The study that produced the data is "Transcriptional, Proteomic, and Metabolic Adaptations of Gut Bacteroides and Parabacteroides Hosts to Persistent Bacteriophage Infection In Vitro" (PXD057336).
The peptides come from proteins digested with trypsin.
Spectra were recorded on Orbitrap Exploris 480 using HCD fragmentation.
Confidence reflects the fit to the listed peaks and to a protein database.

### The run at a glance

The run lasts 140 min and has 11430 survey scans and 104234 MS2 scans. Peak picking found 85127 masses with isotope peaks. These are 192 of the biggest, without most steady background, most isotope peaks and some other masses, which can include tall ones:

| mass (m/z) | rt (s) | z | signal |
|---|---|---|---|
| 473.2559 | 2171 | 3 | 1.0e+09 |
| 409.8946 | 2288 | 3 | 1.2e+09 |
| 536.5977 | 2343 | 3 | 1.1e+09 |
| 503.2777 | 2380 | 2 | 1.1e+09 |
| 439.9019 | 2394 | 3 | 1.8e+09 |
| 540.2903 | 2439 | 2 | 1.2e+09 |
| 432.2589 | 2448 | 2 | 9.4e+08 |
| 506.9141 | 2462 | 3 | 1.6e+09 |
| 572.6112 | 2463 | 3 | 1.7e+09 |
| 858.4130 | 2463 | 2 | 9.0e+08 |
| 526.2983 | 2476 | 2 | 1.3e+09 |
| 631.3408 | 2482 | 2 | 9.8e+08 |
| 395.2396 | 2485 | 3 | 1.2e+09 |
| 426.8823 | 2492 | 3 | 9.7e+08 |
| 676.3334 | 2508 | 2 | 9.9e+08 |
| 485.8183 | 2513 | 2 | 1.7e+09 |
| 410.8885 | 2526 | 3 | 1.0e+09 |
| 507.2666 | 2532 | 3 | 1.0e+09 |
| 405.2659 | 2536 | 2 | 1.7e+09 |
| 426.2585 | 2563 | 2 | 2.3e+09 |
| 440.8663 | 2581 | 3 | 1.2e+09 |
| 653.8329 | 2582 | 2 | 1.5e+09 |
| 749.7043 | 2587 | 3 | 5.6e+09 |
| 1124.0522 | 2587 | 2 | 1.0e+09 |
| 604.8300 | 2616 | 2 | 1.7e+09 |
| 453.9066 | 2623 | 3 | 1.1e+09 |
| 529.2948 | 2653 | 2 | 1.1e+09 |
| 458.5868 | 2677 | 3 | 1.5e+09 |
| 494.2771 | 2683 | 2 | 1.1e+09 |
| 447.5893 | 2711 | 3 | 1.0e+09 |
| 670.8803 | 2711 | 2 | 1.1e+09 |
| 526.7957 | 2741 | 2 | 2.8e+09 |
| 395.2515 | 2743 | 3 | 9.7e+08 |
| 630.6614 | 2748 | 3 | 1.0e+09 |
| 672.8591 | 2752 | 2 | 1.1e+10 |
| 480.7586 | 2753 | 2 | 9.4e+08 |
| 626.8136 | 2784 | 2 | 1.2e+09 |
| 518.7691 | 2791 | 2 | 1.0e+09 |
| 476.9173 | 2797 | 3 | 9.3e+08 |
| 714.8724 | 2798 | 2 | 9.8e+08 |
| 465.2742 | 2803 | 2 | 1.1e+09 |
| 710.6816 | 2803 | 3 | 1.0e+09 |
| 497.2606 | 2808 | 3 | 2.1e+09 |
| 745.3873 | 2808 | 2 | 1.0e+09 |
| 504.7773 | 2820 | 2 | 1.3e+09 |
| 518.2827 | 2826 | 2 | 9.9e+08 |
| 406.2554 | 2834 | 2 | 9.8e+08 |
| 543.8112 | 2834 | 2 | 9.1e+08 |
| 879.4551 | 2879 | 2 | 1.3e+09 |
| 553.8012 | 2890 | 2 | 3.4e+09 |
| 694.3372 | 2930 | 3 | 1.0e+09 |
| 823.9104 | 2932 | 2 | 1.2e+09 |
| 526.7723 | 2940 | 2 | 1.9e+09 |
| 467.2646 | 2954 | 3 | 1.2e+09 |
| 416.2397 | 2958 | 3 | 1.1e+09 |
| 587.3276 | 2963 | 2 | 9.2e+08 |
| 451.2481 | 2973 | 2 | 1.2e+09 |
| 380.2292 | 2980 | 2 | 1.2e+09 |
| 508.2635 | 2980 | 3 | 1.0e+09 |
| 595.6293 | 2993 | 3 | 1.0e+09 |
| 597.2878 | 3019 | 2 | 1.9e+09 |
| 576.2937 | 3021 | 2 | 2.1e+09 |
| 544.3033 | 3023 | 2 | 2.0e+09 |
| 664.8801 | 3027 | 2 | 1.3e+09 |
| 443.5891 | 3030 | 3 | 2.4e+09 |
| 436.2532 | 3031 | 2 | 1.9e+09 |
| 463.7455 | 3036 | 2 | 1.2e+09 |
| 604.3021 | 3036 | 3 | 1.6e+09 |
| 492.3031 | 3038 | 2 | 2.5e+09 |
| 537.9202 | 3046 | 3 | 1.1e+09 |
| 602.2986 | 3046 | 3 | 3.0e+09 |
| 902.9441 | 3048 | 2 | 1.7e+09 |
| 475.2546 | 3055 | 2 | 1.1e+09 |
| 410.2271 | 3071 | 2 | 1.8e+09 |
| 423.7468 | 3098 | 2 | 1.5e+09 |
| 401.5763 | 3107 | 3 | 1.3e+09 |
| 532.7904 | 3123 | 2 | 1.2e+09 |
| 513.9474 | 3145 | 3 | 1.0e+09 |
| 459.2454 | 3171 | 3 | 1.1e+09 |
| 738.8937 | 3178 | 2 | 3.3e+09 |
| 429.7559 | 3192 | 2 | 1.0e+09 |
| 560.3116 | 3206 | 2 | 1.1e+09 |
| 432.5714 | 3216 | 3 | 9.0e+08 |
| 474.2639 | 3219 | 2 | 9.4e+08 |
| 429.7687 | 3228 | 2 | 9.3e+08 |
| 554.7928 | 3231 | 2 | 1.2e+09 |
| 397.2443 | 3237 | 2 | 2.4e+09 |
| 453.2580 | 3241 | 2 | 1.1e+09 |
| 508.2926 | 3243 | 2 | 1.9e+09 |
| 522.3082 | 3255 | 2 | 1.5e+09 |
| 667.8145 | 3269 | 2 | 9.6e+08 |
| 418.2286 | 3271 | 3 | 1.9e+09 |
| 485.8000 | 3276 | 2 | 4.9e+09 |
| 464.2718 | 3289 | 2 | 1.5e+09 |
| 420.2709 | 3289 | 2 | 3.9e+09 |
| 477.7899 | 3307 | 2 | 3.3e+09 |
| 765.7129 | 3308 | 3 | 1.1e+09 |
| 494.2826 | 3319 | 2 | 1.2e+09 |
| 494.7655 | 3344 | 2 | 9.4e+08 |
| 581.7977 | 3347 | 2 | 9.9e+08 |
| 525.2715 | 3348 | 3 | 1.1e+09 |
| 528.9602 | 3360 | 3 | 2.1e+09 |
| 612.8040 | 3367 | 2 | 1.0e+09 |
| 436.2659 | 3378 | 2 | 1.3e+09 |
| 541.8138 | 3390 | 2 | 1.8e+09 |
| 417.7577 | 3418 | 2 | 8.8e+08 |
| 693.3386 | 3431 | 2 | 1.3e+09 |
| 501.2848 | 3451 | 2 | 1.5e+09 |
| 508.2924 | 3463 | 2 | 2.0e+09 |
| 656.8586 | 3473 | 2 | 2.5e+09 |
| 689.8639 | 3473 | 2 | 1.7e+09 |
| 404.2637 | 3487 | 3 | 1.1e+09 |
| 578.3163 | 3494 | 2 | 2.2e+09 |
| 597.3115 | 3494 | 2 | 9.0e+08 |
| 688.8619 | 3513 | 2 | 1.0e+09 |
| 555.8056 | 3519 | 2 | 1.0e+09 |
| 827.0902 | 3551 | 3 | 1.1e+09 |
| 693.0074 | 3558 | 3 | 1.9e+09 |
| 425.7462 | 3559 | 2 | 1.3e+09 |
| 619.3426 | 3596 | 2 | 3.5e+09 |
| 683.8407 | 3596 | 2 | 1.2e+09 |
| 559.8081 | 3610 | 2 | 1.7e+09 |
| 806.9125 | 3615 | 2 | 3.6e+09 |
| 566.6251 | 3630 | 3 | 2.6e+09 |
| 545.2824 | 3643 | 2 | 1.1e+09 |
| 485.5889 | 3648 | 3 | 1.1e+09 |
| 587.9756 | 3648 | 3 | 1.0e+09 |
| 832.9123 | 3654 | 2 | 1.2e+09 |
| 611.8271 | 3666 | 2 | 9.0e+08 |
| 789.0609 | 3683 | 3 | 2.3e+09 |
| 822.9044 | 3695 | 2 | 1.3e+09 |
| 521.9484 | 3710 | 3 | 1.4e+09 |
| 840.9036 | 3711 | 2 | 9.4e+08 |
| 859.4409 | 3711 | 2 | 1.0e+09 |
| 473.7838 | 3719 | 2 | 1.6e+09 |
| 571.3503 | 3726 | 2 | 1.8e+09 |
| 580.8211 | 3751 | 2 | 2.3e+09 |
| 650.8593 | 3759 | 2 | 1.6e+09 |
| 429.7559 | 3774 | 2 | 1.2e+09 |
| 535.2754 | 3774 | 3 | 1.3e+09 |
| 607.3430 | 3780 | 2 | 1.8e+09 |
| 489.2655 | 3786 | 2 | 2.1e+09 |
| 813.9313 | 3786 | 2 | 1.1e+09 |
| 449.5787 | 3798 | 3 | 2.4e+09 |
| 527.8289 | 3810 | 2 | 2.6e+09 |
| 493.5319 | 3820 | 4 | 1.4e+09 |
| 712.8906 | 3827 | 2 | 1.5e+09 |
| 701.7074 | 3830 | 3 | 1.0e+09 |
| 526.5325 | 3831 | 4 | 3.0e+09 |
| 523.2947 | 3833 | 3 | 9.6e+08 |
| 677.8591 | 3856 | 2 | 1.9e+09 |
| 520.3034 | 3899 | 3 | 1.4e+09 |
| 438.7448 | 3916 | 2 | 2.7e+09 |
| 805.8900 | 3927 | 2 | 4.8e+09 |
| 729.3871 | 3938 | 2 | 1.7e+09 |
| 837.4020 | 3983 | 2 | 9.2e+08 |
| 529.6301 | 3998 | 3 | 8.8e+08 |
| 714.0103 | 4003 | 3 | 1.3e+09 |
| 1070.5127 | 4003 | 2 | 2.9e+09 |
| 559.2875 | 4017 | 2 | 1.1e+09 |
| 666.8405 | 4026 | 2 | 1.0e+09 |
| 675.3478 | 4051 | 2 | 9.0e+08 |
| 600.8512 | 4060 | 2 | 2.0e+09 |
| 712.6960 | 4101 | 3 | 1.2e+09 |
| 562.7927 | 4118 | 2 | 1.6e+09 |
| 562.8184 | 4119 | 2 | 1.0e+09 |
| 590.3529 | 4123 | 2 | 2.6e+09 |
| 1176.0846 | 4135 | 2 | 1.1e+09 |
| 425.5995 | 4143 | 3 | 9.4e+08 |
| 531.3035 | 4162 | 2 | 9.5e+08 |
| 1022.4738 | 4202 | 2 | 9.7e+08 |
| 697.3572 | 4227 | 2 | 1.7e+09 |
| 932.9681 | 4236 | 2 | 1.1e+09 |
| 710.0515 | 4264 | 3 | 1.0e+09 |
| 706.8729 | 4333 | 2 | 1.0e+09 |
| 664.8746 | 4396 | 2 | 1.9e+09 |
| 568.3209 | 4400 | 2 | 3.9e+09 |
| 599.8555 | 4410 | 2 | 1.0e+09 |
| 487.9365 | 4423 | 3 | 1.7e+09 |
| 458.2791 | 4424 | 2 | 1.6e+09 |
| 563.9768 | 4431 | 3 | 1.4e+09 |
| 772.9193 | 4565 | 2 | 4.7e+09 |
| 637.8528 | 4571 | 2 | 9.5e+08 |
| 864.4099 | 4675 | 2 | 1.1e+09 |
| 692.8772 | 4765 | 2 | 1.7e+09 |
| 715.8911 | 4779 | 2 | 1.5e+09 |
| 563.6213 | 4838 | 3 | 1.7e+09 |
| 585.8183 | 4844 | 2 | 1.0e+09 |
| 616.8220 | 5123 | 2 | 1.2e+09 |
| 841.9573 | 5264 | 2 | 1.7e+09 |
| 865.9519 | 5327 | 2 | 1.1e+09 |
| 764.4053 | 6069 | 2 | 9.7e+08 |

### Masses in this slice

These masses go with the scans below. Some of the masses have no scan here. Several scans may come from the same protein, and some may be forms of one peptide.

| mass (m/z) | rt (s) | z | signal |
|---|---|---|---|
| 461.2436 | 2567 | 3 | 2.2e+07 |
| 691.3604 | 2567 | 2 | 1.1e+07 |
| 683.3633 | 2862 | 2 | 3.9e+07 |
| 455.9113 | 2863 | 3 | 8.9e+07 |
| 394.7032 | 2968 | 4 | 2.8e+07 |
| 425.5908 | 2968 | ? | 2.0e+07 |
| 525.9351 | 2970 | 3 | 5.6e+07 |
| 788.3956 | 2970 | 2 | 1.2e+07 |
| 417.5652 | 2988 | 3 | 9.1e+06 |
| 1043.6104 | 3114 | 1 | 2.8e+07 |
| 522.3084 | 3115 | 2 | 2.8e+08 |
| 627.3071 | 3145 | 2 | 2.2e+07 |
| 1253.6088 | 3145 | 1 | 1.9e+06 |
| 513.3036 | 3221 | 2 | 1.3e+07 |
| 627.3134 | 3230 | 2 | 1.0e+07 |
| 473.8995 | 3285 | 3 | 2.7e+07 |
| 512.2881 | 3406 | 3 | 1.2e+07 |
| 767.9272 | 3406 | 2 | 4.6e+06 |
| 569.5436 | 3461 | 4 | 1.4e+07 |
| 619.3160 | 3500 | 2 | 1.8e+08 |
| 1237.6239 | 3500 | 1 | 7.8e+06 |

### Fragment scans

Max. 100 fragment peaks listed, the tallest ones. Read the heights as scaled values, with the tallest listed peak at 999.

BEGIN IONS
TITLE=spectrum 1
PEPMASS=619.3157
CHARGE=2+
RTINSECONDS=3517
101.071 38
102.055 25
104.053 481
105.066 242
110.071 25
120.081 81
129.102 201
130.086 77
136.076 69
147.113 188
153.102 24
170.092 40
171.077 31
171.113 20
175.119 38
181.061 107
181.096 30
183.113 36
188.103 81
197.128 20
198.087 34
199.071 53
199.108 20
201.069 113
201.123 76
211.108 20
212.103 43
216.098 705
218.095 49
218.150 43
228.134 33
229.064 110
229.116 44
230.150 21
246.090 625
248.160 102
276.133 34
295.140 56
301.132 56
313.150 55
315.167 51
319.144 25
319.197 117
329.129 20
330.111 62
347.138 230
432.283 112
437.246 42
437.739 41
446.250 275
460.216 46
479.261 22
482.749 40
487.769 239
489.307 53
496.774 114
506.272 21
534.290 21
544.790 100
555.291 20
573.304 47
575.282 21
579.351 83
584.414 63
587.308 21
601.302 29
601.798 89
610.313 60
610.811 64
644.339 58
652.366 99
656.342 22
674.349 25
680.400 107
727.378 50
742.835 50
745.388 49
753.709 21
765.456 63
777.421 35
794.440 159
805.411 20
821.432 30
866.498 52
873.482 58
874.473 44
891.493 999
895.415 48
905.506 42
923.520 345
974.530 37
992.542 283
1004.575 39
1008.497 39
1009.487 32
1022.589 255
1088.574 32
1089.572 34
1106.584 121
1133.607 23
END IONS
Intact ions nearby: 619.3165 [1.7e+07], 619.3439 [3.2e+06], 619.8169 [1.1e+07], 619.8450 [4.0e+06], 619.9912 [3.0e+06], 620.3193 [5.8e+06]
Likeliest peptide: MNTPNTFLATK
Probability correct: 99%
Ions assigned: 147.113 is y(1), 248.160 is y(2), 319.197 is y(3), 432.283 is y(4), 579.351 is y(5), 680.400 is y(6), 794.440 is y(7), 891.493 is y(8), 446.250 is y(8)++, 992.542 is y(9), 496.774 is y(9)++, 1106.584 is y(10), 246.090 is b(2), 347.138 is b(3), 129.102 is y(1)-H2O, 130.086 is y(1)-NH3, 230.150 is y(2)-H2O, 777.421 is y(7)-NH3, 873.482 is y(8)-H2O, 874.473 is y(8)-NH3, 437.246 is y(8)-H2O++, 437.739 is y(8)-NH3++, 974.530 is y(9)-H2O, 487.769 is y(9)-H2O++, 1088.574 is y(10)-H2O, 544.790 is y(10)-H2O++, 229.064 is b(2)-NH3, 329.129 is b(3)-H2O, 330.111 is b(3)-NH3, 218.095 is a(2), 319.144 is a(3), 610.313 is prec-H2O++, 171.113 is int. TP-CO, 181.096 is int. TP-H2O, 199.108 is int. TP, 212.103 is int. PN, 295.140 is int. NTP-H2O, 313.150 is int. NTP, 460.216 is int. PNTF, 573.304 is int. PNTFL, 644.339 is int. PNTFLA, 104.053 is immonium M, 120.081 is immonium F, 610.811 is prec-H2O++ iso1, 1089.572 is y(10)-H2O iso1
Looks chimeric with: SQVGTLYGTLAK (2+, m/z 619.34): 216.098 is b(2), 218.150 is y(2), 315.167 is b(3), 489.307 is y(5), 652.366 is y(6), 765.456 is y(7), 866.498 is y(8), 923.520 is y(9), 1022.589 is y(10)

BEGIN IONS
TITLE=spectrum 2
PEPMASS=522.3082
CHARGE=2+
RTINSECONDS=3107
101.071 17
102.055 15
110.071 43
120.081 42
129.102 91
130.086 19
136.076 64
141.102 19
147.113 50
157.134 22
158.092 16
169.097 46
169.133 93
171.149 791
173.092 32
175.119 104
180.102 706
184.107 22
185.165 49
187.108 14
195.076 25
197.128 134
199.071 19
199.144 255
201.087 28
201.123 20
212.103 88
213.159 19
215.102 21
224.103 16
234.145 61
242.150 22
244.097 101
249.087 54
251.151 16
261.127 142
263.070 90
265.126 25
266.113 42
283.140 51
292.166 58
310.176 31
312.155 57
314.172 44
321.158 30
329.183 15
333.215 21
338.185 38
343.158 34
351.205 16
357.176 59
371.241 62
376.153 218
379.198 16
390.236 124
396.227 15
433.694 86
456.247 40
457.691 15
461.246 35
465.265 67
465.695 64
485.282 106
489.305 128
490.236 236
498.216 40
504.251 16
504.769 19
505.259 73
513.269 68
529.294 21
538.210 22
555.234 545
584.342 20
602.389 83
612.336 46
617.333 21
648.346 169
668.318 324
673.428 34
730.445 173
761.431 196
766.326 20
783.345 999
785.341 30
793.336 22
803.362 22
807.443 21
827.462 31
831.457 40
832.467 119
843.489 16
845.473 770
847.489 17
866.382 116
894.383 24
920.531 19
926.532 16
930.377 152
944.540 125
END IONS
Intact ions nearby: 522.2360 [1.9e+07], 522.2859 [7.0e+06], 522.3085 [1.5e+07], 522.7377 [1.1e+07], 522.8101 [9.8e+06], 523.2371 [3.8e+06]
Likeliest peptide: VVDGAIVGVSK
Probability correct: 99%
Ions assigned: 147.113 is y(1), 234.145 is y(2), 333.215 is y(3), 390.236 is y(4), 489.305 is y(5), 602.389 is y(6), 673.428 is y(7), 730.445 is y(8), 845.473 is y(9), 944.540 is y(10), 199.144 is b(2), 314.172 is b(3), 129.102 is y(1)-H2O, 130.086 is y(1)-NH3, 827.462 is y(9)-H2O, 926.532 is y(10)-H2O, 171.149 is a(2), 242.150 is int. GAI, 357.176 is int. DGAI
Looks chimeric with: LM[Oxidation]DIGC[Carbamidomethyl]YR (2+, m/z 522.24): 175.119 is y(1), 261.127 is b(2), 338.185 is y(2), 376.153 is b(3), 498.216 is y(3), 555.234 is y(4), 668.318 is y(5), 783.345 is y(6), 930.377 is y(7)

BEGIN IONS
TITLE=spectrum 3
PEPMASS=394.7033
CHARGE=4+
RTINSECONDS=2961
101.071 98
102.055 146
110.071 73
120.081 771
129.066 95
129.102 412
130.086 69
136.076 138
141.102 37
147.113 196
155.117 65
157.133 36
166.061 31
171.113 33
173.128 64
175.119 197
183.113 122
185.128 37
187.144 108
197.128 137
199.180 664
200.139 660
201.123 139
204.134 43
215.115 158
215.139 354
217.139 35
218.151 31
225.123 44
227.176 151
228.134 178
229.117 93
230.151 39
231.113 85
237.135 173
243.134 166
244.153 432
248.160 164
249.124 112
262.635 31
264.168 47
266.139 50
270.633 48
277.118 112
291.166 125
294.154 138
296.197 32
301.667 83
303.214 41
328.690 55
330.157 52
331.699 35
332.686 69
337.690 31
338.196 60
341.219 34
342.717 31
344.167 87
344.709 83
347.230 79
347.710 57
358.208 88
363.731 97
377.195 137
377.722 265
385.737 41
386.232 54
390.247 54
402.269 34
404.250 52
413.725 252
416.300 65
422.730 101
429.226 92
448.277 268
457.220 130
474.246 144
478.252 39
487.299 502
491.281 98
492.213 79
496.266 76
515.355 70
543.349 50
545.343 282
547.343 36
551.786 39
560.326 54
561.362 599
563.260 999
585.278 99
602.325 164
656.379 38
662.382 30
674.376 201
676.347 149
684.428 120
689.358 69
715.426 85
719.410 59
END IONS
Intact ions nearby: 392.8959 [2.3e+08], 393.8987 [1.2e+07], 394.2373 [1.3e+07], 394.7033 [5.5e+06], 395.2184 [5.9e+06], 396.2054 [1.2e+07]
Likeliest peptide: VHGYQFEIDPSKR
Probability correct: 99%
Ions assigned: 175.119 is y(1), 303.214 is y(2), 390.247 is y(3), 487.299 is y(4), 244.153 is y(4)++, 602.325 is y(5), 301.667 is y(5)++, 358.208 is y(6)++, 422.730 is y(7)++, 496.266 is y(8)++, 237.135 is b(2), 294.154 is b(3), 457.220 is b(4), 585.278 is b(5), 413.725 is y(7)-H2O++, 429.226 is a(4), 101.071 is immonium Q, 102.055 is immonium E, 110.071 is immonium H, 120.081 is immonium F, 136.076 is immonium Y

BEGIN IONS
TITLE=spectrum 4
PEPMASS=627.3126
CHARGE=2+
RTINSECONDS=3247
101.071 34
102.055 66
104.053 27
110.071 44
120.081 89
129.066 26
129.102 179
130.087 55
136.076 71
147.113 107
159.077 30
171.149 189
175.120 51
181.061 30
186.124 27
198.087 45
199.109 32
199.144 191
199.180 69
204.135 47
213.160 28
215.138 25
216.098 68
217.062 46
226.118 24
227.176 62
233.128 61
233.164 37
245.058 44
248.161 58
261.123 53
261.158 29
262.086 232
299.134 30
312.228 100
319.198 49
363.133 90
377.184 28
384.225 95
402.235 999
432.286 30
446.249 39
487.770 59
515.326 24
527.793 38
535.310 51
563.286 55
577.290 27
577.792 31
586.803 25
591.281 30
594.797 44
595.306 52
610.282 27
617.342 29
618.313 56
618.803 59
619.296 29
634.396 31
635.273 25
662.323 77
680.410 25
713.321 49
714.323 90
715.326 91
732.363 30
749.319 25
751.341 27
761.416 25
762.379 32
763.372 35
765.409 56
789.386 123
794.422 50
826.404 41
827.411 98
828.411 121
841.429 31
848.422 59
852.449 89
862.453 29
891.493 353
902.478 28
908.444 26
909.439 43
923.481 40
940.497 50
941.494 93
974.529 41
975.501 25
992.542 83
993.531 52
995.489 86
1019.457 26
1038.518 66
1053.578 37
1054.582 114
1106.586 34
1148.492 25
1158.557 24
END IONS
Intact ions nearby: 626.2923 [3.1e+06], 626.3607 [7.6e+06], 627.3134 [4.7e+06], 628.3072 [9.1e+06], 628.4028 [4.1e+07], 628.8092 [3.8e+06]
Against scan 1, the neutral mass is about 15.99 Da heavier. Recurring here: that scan's y(1), y(2), y(3), y(4), y(8), y(8)++, y(9) and y(10). Shifted by that mass: scan 1's b(2) to 262.086, b(3) to 363.133.
Likeliest peptide: M[Oxidation]NTPNTFLATK
Probability correct: 99%
Ions assigned: 147.113 is y(1), 248.161 is y(2), 319.198 is y(3), 432.286 is y(4), 891.493 is y(8), 446.249 is y(8)++, 992.542 is y(9), 1106.586 is y(10), 262.086 is b(2), 363.133 is b(3), 129.102 is y(1)-H2O, 130.087 is y(1)-NH3, 974.529 is y(9)-H2O, 487.770 is y(9)-H2O++, 198.087 is b(2)-CH4SO, 245.058 is b(2)-NH3, 299.134 is b(3)-CH4SO, 618.313 is prec-H2O++, 618.803 is prec-NH3++, 104.053 is immonium M, 120.081 is immonium F

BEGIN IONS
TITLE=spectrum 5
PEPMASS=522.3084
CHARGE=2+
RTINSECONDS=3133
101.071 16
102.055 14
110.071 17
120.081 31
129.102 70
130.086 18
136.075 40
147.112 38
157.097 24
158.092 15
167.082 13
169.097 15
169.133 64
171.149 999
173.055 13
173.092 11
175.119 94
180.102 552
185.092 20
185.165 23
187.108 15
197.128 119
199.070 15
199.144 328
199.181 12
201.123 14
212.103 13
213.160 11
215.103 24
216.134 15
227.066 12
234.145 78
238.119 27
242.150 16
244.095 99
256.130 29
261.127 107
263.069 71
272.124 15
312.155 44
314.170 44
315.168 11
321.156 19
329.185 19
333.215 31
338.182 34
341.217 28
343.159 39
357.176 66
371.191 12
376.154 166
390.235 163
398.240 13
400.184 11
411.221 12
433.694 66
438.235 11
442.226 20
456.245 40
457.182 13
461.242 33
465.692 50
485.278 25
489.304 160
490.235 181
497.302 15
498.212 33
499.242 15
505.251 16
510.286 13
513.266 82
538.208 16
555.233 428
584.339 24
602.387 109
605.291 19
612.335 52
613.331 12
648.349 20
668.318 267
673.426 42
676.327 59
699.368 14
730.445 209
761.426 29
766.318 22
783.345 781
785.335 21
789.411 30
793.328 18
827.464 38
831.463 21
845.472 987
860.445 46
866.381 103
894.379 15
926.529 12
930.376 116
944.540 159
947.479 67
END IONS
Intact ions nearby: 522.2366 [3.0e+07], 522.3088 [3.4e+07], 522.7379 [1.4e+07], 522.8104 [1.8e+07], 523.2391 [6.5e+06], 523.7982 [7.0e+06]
Same precursor as scan 2 and at about the same time. Shared peaks include scan 2's y(3), y(4), y(5), y(6), y(7), y(8), y(9) and y(10).
Likeliest peptide: VVDGAIVGVSK
Probability correct: 99%
Ions assigned: 147.112 is y(1), 234.145 is y(2), 333.215 is y(3), 390.235 is y(4), 489.304 is y(5), 602.387 is y(6), 673.426 is y(7), 730.445 is y(8), 845.472 is y(9), 944.540 is y(10), 199.144 is b(2), 314.170 is b(3), 371.191 is b(4), 442.226 is b(5), 129.102 is y(1)-H2O, 130.086 is y(1)-NH3, 216.134 is y(2)-H2O, 827.464 is y(9)-H2O, 926.529 is y(10)-H2O, 171.149 is a(2), 157.097 is int. VG, 169.097 is int. VS-H2O, 173.055 is int. DG, 185.165 is int. IV-CO, 187.108 is int. VS, 213.160 is int. IV, 215.103 is int. VD, 242.150 is int. GAI, 272.124 is int. VDG, 341.217 is int. GAIV, 343.159 is int. VDGA, 357.176 is int. DGAI
Looks chimeric with: LM[Oxidation]DIGC[Carbamidomethyl]YR (2+, m/z 522.24): 175.119 is y(1), 261.127 is b(2), 338.182 is y(2), 376.154 is b(3), 498.212 is y(3), 555.233 is y(4), 668.318 is y(5), 783.345 is y(6), 930.376 is y(7)

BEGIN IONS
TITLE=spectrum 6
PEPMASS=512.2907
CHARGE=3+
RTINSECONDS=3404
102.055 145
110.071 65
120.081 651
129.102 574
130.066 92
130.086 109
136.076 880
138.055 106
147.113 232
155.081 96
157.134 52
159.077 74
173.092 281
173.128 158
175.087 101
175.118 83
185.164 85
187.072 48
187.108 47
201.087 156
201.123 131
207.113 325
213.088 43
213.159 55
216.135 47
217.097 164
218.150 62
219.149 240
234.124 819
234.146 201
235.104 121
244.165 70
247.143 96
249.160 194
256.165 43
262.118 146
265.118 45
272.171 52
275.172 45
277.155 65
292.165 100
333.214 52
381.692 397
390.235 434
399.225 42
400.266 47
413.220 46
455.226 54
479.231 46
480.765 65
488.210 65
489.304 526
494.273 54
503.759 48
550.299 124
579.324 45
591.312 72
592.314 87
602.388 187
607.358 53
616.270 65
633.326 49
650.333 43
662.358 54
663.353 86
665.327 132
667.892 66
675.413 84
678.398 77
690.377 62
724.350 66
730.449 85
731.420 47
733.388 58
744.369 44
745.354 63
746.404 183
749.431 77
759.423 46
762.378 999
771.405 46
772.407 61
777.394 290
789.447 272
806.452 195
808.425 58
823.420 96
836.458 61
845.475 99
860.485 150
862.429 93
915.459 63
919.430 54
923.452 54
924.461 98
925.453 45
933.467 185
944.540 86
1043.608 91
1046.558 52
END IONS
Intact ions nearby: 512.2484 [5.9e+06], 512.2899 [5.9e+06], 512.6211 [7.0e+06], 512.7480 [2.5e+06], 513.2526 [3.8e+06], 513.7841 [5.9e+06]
Compared with scan 5, the neutral mass is about 491.25 Da heavier. Recurring here: scan 5's y(2), y(3), y(4), y(5), y(6), y(8), y(9) and y(10). Moved by the same mass: scan 5's b(2) to 690.377 (b(6) here), b(4) to 862.429 (b(8) here), b(5) to 933.467 (b(9) here).
Likeliest peptide: AEYKVVDGAIVGVSK
Probability correct: 90%
Ions assigned: 147.113 is y(1), 234.146 is y(2), 333.214 is y(3), 390.235 is y(4), 489.304 is y(5), 602.388 is y(6), 730.449 is y(8), 845.475 is y(9), 944.540 is y(10), 1043.608 is y(11), 667.892 is y(13)++, 201.087 is b(2), 591.312 is b(5), 690.377 is b(6), 862.429 is b(8), 933.467 is b(9), 1046.558 is b(10), 129.102 is y(1)-H2O, 130.086 is y(1)-NH3, 216.135 is y(2)-H2O, 187.108 is y(4)-NH3++, 915.459 is b(9)-H2O, 173.092 is a(2), 256.165 is int. VGV, 102.055 is immonium E, 136.076 is immonium Y

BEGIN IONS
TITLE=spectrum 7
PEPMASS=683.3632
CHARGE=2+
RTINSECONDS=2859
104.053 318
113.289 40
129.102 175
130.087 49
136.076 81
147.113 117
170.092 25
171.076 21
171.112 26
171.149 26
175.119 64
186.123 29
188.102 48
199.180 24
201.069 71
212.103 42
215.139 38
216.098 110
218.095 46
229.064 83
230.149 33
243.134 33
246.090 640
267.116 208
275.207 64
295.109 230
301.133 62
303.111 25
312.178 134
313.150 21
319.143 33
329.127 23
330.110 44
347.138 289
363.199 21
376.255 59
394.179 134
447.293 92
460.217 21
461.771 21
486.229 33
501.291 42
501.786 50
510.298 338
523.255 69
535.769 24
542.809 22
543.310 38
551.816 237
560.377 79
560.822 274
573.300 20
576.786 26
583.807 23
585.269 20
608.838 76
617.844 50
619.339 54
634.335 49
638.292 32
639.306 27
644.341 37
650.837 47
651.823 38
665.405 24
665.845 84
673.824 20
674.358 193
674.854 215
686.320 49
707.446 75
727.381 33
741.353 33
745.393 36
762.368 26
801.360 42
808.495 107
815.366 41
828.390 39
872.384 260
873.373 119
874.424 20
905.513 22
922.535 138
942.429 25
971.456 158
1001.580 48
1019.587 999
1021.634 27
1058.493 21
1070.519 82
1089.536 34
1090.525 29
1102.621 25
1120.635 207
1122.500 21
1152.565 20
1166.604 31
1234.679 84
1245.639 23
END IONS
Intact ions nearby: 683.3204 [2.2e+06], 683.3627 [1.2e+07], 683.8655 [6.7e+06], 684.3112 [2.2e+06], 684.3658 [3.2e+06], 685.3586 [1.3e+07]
Compared with scan 1, the neutral mass is about 128.10 Da heavier. Shared peaks include scan 1's b(2), b(3) and y(1). Shifted by that mass: scan 1's y(2) to 376.255 (y(3) here), y(3) to 447.293 (y(4) here), y(4) to 560.377 (y(5) here), y(5) to 707.446 (y(6) here), y(6) to 808.495 (y(7) here).
Likeliest peptide: MNTPNTFLATKK
Probability correct: 99%
Ions assigned: 147.113 is y(1), 275.207 is y(2), 376.255 is y(3), 447.293 is y(4), 560.377 is y(5), 707.446 is y(6), 808.495 is y(7), 922.535 is y(8), 461.771 is y(8)++, 1019.587 is y(9), 510.298 is y(9)++, 1120.635 is y(10), 560.822 is y(10)++, 1234.679 is y(11), 617.844 is y(11)++, 246.090 is b(2), 347.138 is b(3), 129.102 is y(1)-H2O, 130.087 is y(1)-NH3, 905.513 is y(8)-NH3, 1001.580 is y(9)-H2O, 501.291 is y(9)-H2O++, 501.786 is y(9)-NH3++, 1102.621 is y(10)-H2O, 551.816 is y(10)-H2O++, 608.838 is y(11)-H2O++, 229.064 is b(2)-NH3, 329.127 is b(3)-H2O, 330.110 is b(3)-NH3, 218.095 is a(2), 319.143 is a(3), 674.358 is prec-H2O++, 674.854 is prec-NH3++, 188.102 is int. NT-CO, 212.103 is int. PN, 216.098 is int. NT, 230.149 is int. TK, 313.150 is int. NTP, 460.217 is int. PNTF, 573.300 is int. PNTFL, 644.341 is int. PNTFLA, 104.053 is immonium M

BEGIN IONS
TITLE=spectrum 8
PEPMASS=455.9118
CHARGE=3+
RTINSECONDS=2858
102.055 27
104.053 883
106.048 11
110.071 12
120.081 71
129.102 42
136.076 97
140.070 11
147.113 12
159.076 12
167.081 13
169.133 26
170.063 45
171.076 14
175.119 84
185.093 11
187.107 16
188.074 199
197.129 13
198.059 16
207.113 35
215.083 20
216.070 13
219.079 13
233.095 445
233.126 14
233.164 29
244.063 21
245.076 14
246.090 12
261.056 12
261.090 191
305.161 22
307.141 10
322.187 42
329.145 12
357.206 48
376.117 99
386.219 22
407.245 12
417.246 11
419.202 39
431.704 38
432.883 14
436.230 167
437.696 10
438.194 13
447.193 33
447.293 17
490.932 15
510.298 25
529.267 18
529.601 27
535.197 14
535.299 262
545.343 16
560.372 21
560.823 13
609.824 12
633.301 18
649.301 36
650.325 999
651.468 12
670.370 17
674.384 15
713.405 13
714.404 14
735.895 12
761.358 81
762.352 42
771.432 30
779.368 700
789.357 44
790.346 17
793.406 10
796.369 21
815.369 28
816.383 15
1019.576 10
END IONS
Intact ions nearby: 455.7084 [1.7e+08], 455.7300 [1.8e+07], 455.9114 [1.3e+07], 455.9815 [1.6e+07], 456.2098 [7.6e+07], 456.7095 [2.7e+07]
The same neutral mass as scan 7, in a different charge state and at about the same time. Recurring here: that scan's b(2), y(1), y(4), y(5), y(9)++ and y(10)++.
Likeliest peptide: MNTPNTFLATKK
Probability correct: 90%
Ions assigned: 147.113 is y(1), 447.293 is y(4), 560.372 is y(5), 510.298 is y(9)++, 560.823 is y(10)++, 246.090 is b(2), 129.102 is y(1)-H2O, 104.053 is immonium M, 120.081 is immonium F
Looks chimeric with: MEDVNFR (2+, m/z 455.71): 175.119 is y(1), 261.090 is b(2), 322.187 is y(2), 376.117 is b(3), 436.230 is y(3), 535.299 is y(4), 650.325 is y(5), 779.368 is y(6)

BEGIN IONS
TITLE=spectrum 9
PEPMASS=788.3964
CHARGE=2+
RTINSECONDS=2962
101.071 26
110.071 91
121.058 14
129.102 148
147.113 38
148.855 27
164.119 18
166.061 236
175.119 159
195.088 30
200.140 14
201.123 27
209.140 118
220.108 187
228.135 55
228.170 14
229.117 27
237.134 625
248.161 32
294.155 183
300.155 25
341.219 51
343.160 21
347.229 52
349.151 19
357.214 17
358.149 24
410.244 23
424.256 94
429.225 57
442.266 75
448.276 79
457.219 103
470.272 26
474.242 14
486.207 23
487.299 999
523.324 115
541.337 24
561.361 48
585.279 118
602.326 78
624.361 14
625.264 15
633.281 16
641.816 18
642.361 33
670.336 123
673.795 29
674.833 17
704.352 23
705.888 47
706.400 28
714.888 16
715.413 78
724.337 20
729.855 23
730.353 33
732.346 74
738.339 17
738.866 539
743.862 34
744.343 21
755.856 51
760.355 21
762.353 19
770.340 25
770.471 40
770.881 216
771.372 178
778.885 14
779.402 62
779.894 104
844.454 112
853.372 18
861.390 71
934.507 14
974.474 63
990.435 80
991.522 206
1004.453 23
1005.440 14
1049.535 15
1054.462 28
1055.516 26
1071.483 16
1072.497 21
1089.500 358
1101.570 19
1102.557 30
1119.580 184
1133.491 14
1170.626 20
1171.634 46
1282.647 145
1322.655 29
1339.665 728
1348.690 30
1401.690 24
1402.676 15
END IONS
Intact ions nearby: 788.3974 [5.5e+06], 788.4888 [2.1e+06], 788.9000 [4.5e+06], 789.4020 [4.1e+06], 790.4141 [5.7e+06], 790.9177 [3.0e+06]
The same neutral mass as scan 3, at another charge and at about the same time. Recurring here: that scan's b(2), b(3), b(4), b(5), y(1), y(4) and y(5).
Likeliest peptide: VHGYQFEIDPSKR
Probability correct: 99%
Ions assigned: 175.119 is y(1), 487.299 is y(4), 602.326 is y(5), 715.413 is y(6), 844.454 is y(7), 991.522 is y(8), 1119.580 is y(9), 1282.647 is y(10), 1339.665 is y(11), 670.336 is y(11)++, 738.866 is y(12)++, 237.134 is b(2), 294.155 is b(3), 457.219 is b(4), 585.279 is b(5), 732.346 is b(6), 861.390 is b(7), 974.474 is b(8), 1089.500 is b(9), 1401.690 is b(12), 470.272 is y(4)-NH3, 1101.570 is y(9)-H2O, 1102.557 is y(9)-NH3, 729.855 is y(12)-H2O++, 730.353 is y(12)-NH3++, 1071.483 is b(9)-H2O, 209.140 is a(2), 429.225 is a(4), 704.352 is a(6), 779.402 is prec-H2O++, 779.894 is prec-NH3++, 195.088 is int. HG, 201.123 is int. ID-CO, 229.117 is int. ID, 349.151 is int. GYQ, 358.149 is int. HGY, 486.207 is int. HGYQ, 101.071 is immonium Q, 110.071 is immonium H

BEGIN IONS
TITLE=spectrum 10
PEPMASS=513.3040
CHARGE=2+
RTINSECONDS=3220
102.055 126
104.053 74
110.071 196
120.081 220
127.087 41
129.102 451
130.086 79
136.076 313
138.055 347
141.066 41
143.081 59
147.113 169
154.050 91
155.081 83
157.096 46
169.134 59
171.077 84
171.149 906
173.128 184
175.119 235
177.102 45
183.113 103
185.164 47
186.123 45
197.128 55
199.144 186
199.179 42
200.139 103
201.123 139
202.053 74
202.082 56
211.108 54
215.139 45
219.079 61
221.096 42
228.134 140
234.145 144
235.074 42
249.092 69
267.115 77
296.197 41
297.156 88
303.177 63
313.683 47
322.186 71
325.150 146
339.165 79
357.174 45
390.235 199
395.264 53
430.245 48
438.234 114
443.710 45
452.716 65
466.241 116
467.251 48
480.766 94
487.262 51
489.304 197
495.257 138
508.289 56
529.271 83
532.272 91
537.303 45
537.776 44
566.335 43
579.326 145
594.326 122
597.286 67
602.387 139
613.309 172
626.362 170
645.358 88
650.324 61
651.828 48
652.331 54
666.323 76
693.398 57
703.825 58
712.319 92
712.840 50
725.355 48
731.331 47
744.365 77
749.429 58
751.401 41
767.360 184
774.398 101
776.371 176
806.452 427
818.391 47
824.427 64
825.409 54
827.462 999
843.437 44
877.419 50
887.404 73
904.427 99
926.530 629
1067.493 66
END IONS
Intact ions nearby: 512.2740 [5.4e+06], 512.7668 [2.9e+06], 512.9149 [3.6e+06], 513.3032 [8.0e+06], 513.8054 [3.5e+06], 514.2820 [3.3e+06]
Against scan 2, the neutral mass is about 18.01 Da lighter. The peaks in common include that scan's b(2), y(1), y(2), y(4), y(5) and y(6). Shifted by that mass: that scan's y(9) to 827.462, y(10) to 926.530.
Likeliest peptide: VVD[Dehydrated]GAIVGVSK
Probability correct: 85%
Ions assigned: 147.113 is y(1), 234.145 is y(2), 390.235 is y(4), 489.304 is y(5), 602.387 is y(6), 827.462 is y(9), 926.530 is y(10), 199.144 is b(2), 537.303 is b(6), 693.398 is b(8), 129.102 is y(1)-H2O, 130.086 is y(1)-NH3, 171.149 is a(2), 325.150 is int. VD[Dehydrated]GA, 339.165 is int. D[Dehydrated]GAI

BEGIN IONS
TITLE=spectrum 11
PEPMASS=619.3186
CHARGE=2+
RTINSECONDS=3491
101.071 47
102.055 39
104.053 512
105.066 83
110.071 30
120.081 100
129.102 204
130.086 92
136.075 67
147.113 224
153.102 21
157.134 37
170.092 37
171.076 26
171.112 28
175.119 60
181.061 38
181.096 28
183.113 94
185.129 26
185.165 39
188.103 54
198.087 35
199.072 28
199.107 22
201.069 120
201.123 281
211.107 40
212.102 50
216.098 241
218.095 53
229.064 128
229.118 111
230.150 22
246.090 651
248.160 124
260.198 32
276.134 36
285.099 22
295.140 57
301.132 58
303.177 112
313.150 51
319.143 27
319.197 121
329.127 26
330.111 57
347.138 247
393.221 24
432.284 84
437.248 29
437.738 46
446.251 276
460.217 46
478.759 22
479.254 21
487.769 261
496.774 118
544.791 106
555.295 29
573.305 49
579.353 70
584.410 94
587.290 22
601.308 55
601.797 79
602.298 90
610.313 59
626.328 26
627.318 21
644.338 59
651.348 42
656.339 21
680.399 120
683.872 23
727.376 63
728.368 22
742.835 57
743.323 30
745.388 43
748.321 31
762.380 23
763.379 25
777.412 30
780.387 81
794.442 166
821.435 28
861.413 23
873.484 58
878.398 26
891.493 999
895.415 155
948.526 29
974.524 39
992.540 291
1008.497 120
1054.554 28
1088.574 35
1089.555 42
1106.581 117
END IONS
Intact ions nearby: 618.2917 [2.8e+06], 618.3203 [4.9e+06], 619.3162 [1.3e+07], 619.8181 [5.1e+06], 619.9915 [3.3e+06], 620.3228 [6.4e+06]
The same precursor as scan 1 and at about the same time. Recurring here: scan 1's y(5), y(6), y(7), y(8), y(8)++, y(9), y(9)++ and y(10).
Likeliest peptide: MNTPNTFLATK
Probability correct: 99%
Ions assigned: 147.113 is y(1), 248.160 is y(2), 319.197 is y(3), 432.284 is y(4), 579.353 is y(5), 680.399 is y(6), 794.442 is y(7), 891.493 is y(8), 446.251 is y(8)++, 992.540 is y(9), 496.774 is y(9)++, 1106.581 is y(10), 246.090 is b(2), 347.138 is b(3), 129.102 is y(1)-H2O, 130.086 is y(1)-NH3, 230.150 is y(2)-H2O, 777.412 is y(7)-NH3, 873.484 is y(8)-H2O, 437.248 is y(8)-H2O++, 437.738 is y(8)-NH3++, 974.524 is y(9)-H2O, 487.769 is y(9)-H2O++, 1088.574 is y(10)-H2O, 1089.555 is y(10)-NH3, 544.791 is y(10)-H2O++, 229.064 is b(2)-NH3, 329.127 is b(3)-H2O, 330.111 is b(3)-NH3, 218.095 is a(2), 319.143 is a(3), 610.313 is prec-H2O++, 157.134 is int. LA-CO, 171.112 is int. TP-CO, 181.096 is int. TP-H2O, 185.129 is int. LA, 188.103 is int. NT-CO, 198.087 is int. NT-H2O, 199.107 is int. TP, 212.102 is int. PN, 216.098 is int. NT, 295.140 is int. NTP-H2O, 313.150 is int. NTP, 460.217 is int. PNTF, 573.305 is int. PNTFL, 644.338 is int. PNTFLA, 104.053 is immonium M, 120.081 is immonium F

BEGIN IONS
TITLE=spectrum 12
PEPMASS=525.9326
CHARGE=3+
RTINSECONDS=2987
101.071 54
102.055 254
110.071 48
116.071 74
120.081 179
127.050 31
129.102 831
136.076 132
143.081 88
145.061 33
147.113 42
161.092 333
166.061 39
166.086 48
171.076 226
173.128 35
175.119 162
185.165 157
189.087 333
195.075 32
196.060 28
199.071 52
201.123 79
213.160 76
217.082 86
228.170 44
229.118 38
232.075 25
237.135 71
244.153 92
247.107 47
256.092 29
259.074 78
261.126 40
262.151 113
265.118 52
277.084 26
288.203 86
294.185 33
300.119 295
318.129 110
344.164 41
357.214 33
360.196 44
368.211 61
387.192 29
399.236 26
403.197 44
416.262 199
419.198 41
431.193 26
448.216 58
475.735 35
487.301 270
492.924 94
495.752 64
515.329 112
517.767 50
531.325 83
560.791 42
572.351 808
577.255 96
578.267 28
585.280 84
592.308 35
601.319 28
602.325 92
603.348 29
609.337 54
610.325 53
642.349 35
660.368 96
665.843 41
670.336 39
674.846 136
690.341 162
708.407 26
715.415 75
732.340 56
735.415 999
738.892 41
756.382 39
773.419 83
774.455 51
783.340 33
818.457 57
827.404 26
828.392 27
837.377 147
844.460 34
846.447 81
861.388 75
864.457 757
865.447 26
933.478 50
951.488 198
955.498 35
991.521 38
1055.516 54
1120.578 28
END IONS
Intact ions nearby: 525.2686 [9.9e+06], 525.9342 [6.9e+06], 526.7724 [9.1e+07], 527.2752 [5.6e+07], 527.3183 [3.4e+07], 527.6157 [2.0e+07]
The same neutral mass as scan 9, in a different charge state and at about the same time. Recurring here: that scan's b(7), y(1), y(4), y(5), y(6), y(7), y(8) and y(11)++.
Likeliest peptide: VHGYQFEIDPSKR
Probability correct: 90%
Ions assigned: 175.119 is y(1), 487.301 is y(4), 244.153 is y(4)++, 602.325 is y(5), 715.415 is y(6), 844.460 is y(7), 991.521 is y(8), 670.336 is y(11)++, 237.135 is b(2), 585.280 is b(5), 732.340 is b(6), 861.388 is b(7), 431.193 is b(7)++, 101.071 is immonium Q, 102.055 is immonium E, 110.071 is immonium H, 120.081 is immonium F, 136.076 is immonium Y
Looks chimeric with: TSEYGVQLR (2+, m/z 526.77): 189.087 is b(2), 288.203 is y(2), 318.129 is b(3), 416.262 is y(3), 515.329 is y(4), 572.351 is y(5), 735.415 is y(6), 864.457 is y(7), 951.488 is y(8)

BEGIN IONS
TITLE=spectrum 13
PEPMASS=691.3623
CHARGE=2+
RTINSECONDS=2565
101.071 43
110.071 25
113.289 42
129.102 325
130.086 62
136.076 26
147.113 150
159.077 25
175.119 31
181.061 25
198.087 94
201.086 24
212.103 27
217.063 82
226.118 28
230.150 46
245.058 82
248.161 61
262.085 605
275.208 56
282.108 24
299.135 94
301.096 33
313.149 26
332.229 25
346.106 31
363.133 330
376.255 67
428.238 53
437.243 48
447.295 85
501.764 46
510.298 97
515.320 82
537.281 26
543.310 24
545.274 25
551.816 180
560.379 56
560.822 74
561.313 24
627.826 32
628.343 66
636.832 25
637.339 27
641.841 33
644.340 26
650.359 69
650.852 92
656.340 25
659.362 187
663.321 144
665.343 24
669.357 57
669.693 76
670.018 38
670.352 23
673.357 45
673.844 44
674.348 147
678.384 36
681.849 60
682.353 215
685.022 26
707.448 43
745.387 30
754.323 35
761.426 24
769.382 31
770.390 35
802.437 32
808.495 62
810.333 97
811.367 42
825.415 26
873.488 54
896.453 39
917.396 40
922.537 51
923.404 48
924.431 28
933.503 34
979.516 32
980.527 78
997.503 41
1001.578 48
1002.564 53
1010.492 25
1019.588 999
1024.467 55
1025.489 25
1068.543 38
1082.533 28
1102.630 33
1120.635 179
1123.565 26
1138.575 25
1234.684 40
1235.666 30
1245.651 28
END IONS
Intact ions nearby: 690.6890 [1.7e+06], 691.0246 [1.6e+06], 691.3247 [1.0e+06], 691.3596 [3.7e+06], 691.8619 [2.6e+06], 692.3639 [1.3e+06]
Against scan 8, the neutral mass is about 16.00 Da heavier. Recurring here: scan 8's y(1), y(4), y(5), y(9)++ and y(10)++. Shifted by that mass: that scan's b(2) to 262.085.
Likeliest peptide: M[Oxidation]NTPNTFLATKK
Probability correct: 99%
Ions assigned: 147.113 is y(1), 275.208 is y(2), 376.255 is y(3), 447.295 is y(4), 560.379 is y(5), 707.448 is y(6), 808.495 is y(7), 922.537 is y(8), 1019.588 is y(9), 510.298 is y(9)++, 1120.635 is y(10), 560.822 is y(10)++, 1234.684 is y(11), 262.085 is b(2), 363.133 is b(3), 129.102 is y(1)-H2O, 130.086 is y(1)-NH3, 1001.578 is y(9)-H2O, 1002.564 is y(9)-NH3, 1102.630 is y(10)-H2O, 551.816 is y(10)-H2O++, 198.087 is b(2)-CH4SO, 245.058 is b(2)-NH3, 299.135 is b(3)-CH4SO, 346.106 is b(3)-NH3, 659.362 is prec-CH4SO++, 682.353 is prec-H2O++, 212.103 is int. PN, 230.150 is int. TK, 313.149 is int. NTP, 644.340 is int. PNTFLA

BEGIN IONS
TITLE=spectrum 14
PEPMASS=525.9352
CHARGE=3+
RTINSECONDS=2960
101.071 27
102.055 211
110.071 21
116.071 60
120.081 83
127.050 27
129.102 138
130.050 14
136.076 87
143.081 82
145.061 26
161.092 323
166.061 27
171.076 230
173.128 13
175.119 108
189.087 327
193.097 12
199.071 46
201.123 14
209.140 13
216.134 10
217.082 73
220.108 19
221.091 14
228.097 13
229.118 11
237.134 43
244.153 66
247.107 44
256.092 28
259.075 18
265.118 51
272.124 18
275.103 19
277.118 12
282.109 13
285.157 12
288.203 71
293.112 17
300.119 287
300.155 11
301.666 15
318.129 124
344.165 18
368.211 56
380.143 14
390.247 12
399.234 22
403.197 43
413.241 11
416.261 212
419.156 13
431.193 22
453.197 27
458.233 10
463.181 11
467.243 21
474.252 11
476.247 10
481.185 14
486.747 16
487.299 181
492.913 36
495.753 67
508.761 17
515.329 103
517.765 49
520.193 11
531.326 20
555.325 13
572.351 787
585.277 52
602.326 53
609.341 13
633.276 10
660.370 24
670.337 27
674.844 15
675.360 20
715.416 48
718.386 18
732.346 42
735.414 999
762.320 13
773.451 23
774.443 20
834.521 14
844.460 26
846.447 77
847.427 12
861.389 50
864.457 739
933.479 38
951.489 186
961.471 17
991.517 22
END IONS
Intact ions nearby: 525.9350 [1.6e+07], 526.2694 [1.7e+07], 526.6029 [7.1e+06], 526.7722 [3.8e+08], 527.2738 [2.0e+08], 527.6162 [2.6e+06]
Same neutral mass as scan 3, in a different charge state and at about the same time. Recurring here: scan 3's b(2), b(5), y(1), y(3), y(4), y(4)++, y(5) and y(5)++.
Likeliest peptide: VHGYQFEIDPSKR
Probability correct: 90%
Ions assigned: 175.119 is y(1), 390.247 is y(3), 487.299 is y(4), 244.153 is y(4)++, 602.326 is y(5), 301.666 is y(5)++, 715.416 is y(6), 844.460 is y(7), 991.517 is y(8), 670.337 is y(11)++, 492.913 is y(12)+++, 237.134 is b(2), 585.277 is b(5), 732.346 is b(6), 861.389 is b(7), 431.193 is b(7)++, 220.108 is b(4)-H2O++, 209.140 is a(2), 101.071 is immonium Q, 102.055 is immonium E, 110.071 is immonium H, 120.081 is immonium F, 136.076 is immonium Y
Looks chimeric with: TSEYGVQLR (2+, m/z 526.77): 189.087 is b(2), 288.203 is y(2), 318.129 is b(3), 416.261 is y(3), 515.329 is y(4), 572.351 is y(5), 735.414 is y(6), 864.457 is y(7), 951.489 is y(8)

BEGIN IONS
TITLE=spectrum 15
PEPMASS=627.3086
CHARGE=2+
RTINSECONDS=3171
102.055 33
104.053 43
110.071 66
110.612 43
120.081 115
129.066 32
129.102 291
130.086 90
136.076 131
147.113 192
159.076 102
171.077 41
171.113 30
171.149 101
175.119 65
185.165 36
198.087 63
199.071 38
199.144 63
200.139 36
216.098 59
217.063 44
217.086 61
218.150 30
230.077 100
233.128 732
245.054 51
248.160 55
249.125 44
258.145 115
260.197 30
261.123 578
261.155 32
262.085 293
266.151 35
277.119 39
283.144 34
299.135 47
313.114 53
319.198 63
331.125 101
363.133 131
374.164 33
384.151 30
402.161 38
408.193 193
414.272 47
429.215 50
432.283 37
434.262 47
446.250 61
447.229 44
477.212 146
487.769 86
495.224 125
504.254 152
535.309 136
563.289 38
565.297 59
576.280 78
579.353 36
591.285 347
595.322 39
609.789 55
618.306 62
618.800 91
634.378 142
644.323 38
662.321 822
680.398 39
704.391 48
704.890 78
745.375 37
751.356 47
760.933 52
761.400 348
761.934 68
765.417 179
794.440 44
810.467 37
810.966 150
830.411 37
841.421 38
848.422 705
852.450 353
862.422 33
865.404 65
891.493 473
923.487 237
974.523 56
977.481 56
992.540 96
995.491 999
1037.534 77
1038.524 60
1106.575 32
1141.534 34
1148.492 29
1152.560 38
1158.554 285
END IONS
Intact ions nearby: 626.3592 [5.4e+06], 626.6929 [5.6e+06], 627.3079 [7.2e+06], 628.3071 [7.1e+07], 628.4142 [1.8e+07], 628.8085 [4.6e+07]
The same precursor as scan 4. Shared peaks include scan 4's y(1), y(2), y(3), y(4), y(8), y(8)++, y(9) and y(10).
Likeliest peptide: M[Oxidation]NTPNTFLATK
Probability correct: 90%
Ions assigned: 147.113 is y(1), 248.160 is y(2), 319.198 is y(3), 432.283 is y(4), 579.353 is y(5), 680.398 is y(6), 794.440 is y(7), 891.493 is y(8), 446.250 is y(8)++, 992.540 is y(9), 1106.575 is y(10), 262.085 is b(2), 363.133 is b(3), 129.102 is y(1)-H2O, 130.086 is y(1)-NH3, 414.272 is y(4)-H2O, 974.523 is y(9)-H2O, 487.769 is y(9)-H2O++, 198.087 is b(2)-CH4SO, 299.135 is b(3)-CH4SO, 618.306 is prec-H2O++, 618.800 is prec-NH3++, 104.053 is immonium M, 120.081 is immonium F

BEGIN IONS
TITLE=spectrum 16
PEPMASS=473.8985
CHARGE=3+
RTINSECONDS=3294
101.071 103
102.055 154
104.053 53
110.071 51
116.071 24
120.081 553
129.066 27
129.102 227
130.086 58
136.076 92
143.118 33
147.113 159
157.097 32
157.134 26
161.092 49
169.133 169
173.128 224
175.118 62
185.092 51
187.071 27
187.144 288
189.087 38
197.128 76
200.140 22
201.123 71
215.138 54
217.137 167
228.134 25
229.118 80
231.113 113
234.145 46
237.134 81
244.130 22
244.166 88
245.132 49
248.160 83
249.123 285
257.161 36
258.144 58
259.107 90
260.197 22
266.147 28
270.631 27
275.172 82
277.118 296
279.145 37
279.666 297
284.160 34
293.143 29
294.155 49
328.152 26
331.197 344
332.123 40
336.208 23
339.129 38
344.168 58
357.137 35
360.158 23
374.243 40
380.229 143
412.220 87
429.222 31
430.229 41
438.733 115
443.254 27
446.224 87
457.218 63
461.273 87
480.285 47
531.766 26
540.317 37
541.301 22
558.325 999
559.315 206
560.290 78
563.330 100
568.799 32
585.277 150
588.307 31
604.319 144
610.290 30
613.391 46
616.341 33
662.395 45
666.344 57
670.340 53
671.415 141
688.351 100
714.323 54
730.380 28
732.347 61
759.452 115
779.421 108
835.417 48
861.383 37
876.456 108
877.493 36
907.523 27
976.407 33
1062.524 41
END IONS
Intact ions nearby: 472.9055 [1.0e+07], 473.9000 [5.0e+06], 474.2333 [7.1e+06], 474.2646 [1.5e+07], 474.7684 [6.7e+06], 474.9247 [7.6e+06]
Relative to scan 12, this peptide measures about 156.10 Da lighter. The peaks in common include scan 12's b(2), b(5), b(6) and b(7). Moved by the same mass: that scan's y(4) to 331.197 (y(3) here), y(5) to 446.224 (y(4) here), y(7) to 688.351 (y(6) here), y(8) to 835.417 (y(7) here).
Likeliest peptide: VHGYQFEIDPSK
Probability correct: 90%
Ions assigned: 147.113 is y(1), 234.145 is y(2), 331.197 is y(3), 446.224 is y(4), 688.351 is y(6), 835.417 is y(7), 237.134 is b(2), 294.155 is b(3), 457.218 is b(4), 585.277 is b(5), 293.143 is b(5)++, 732.347 is b(6), 861.383 is b(7), 129.102 is y(1)-H2O, 130.086 is y(1)-NH3, 157.097 is y(3)-H2O++, 541.301 is y(5)-H2O, 670.340 is y(6)-H2O, 429.222 is a(4), 101.071 is immonium Q, 102.055 is immonium E, 110.071 is immonium H, 120.081 is immonium F, 136.076 is immonium Y

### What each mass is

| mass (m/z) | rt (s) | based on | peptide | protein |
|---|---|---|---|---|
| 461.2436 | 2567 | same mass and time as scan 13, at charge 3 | M[Oxidation]NTPNTFLATKK | 3-keto-alpha-glucoside-1,2-lyase/3-keto-2-hydroxy-glucal hydratase domain-containing protein (A0A6N2WXM8) |
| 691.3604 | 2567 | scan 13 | M[Oxidation]NTPNTFLATKK | 3-keto-alpha-glucoside-1,2-lyase/3-keto-2-hydroxy-glucal hydratase domain-containing protein (A0A6N2WXM8) |
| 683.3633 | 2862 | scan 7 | MNTPNTFLATKK | 3-keto-alpha-glucoside-1,2-lyase/3-keto-2-hydroxy-glucal hydratase domain-containing protein (A0A6N2WXM8) |
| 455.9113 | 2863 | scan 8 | MNTPNTFLATKK | 3-keto-alpha-glucoside-1,2-lyase/3-keto-2-hydroxy-glucal hydratase domain-containing protein (A0A6N2WXM8) |
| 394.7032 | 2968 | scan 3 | VHGYQFEIDPSKR | 3-keto-alpha-glucoside-1,2-lyase/3-keto-2-hydroxy-glucal hydratase domain-containing protein (A0A6N2WXM8) |
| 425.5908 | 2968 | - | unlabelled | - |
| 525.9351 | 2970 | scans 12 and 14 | VHGYQFEIDPSKR | 3-keto-alpha-glucoside-1,2-lyase/3-keto-2-hydroxy-glucal hydratase domain-containing protein (A0A6N2WXM8) |
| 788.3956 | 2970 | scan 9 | VHGYQFEIDPSKR | 3-keto-alpha-glucoside-1,2-lyase/3-keto-2-hydroxy-glucal hydratase domain-containing protein (A0A6N2WXM8) |
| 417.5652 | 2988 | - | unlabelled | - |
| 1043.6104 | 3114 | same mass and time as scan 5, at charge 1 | VVDGAIVGVSK | 3-keto-alpha-glucoside-1,2-lyase/3-keto-2-hydroxy-glucal hydratase domain-containing protein (A0A6N2WXM8) |
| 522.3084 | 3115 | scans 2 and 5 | VVDGAIVGVSK | 3-keto-alpha-glucoside-1,2-lyase/3-keto-2-hydroxy-glucal hydratase domain-containing protein (A0A6N2WXM8) |
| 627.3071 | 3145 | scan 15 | M[Oxidation]NTPNTFLATK | 3-keto-alpha-glucoside-1,2-lyase/3-keto-2-hydroxy-glucal hydratase domain-containing protein (A0A6N2WXM8) |
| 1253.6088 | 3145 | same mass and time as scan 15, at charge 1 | M[Oxidation]NTPNTFLATK | 3-keto-alpha-glucoside-1,2-lyase/3-keto-2-hydroxy-glucal hydratase domain-containing protein (A0A6N2WXM8) |
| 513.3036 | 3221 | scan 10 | VVD[Dehydrated]GAIVGVSK | 3-keto-alpha-glucoside-1,2-lyase/3-keto-2-hydroxy-glucal hydratase domain-containing protein (A0A6N2WXM8) |
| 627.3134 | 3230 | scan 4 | M[Oxidation]NTPNTFLATK | 3-keto-alpha-glucoside-1,2-lyase/3-keto-2-hydroxy-glucal hydratase domain-containing protein (A0A6N2WXM8) |
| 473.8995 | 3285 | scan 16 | VHGYQFEIDPSK | 3-keto-alpha-glucoside-1,2-lyase/3-keto-2-hydroxy-glucal hydratase domain-containing protein (A0A6N2WXM8) |
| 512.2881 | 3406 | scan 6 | AEYKVVDGAIVGVSK | 3-keto-alpha-glucoside-1,2-lyase/3-keto-2-hydroxy-glucal hydratase domain-containing protein (A0A6N2WXM8) |
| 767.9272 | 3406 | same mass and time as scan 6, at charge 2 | AEYKVVDGAIVGVSK | 3-keto-alpha-glucoside-1,2-lyase/3-keto-2-hydroxy-glucal hydratase domain-containing protein (A0A6N2WXM8) |
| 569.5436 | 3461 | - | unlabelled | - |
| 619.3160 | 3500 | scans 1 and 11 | MNTPNTFLATK | 3-keto-alpha-glucoside-1,2-lyase/3-keto-2-hydroxy-glucal hydratase domain-containing protein (A0A6N2WXM8) |
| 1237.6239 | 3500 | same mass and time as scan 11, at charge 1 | MNTPNTFLATK | 3-keto-alpha-glucoside-1,2-lyase/3-keto-2-hydroxy-glucal hydratase domain-containing protein (A0A6N2WXM8) |

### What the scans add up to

- Scans 1, 2, 3, 4, 5, 6, 7, 8, 9, 10, 11, 12, 13, 14, 15 and 16: 6 peptides of 3-keto-alpha-glucoside-1,2-lyase/3-keto-2-hydroxy-glucal hydratase domain-containing protein (BILFYP9_03919, A0A6N2WXM8, Bacteroides intestinalis). These scans cover residues 41-67 and 103-115 of its 446 residues.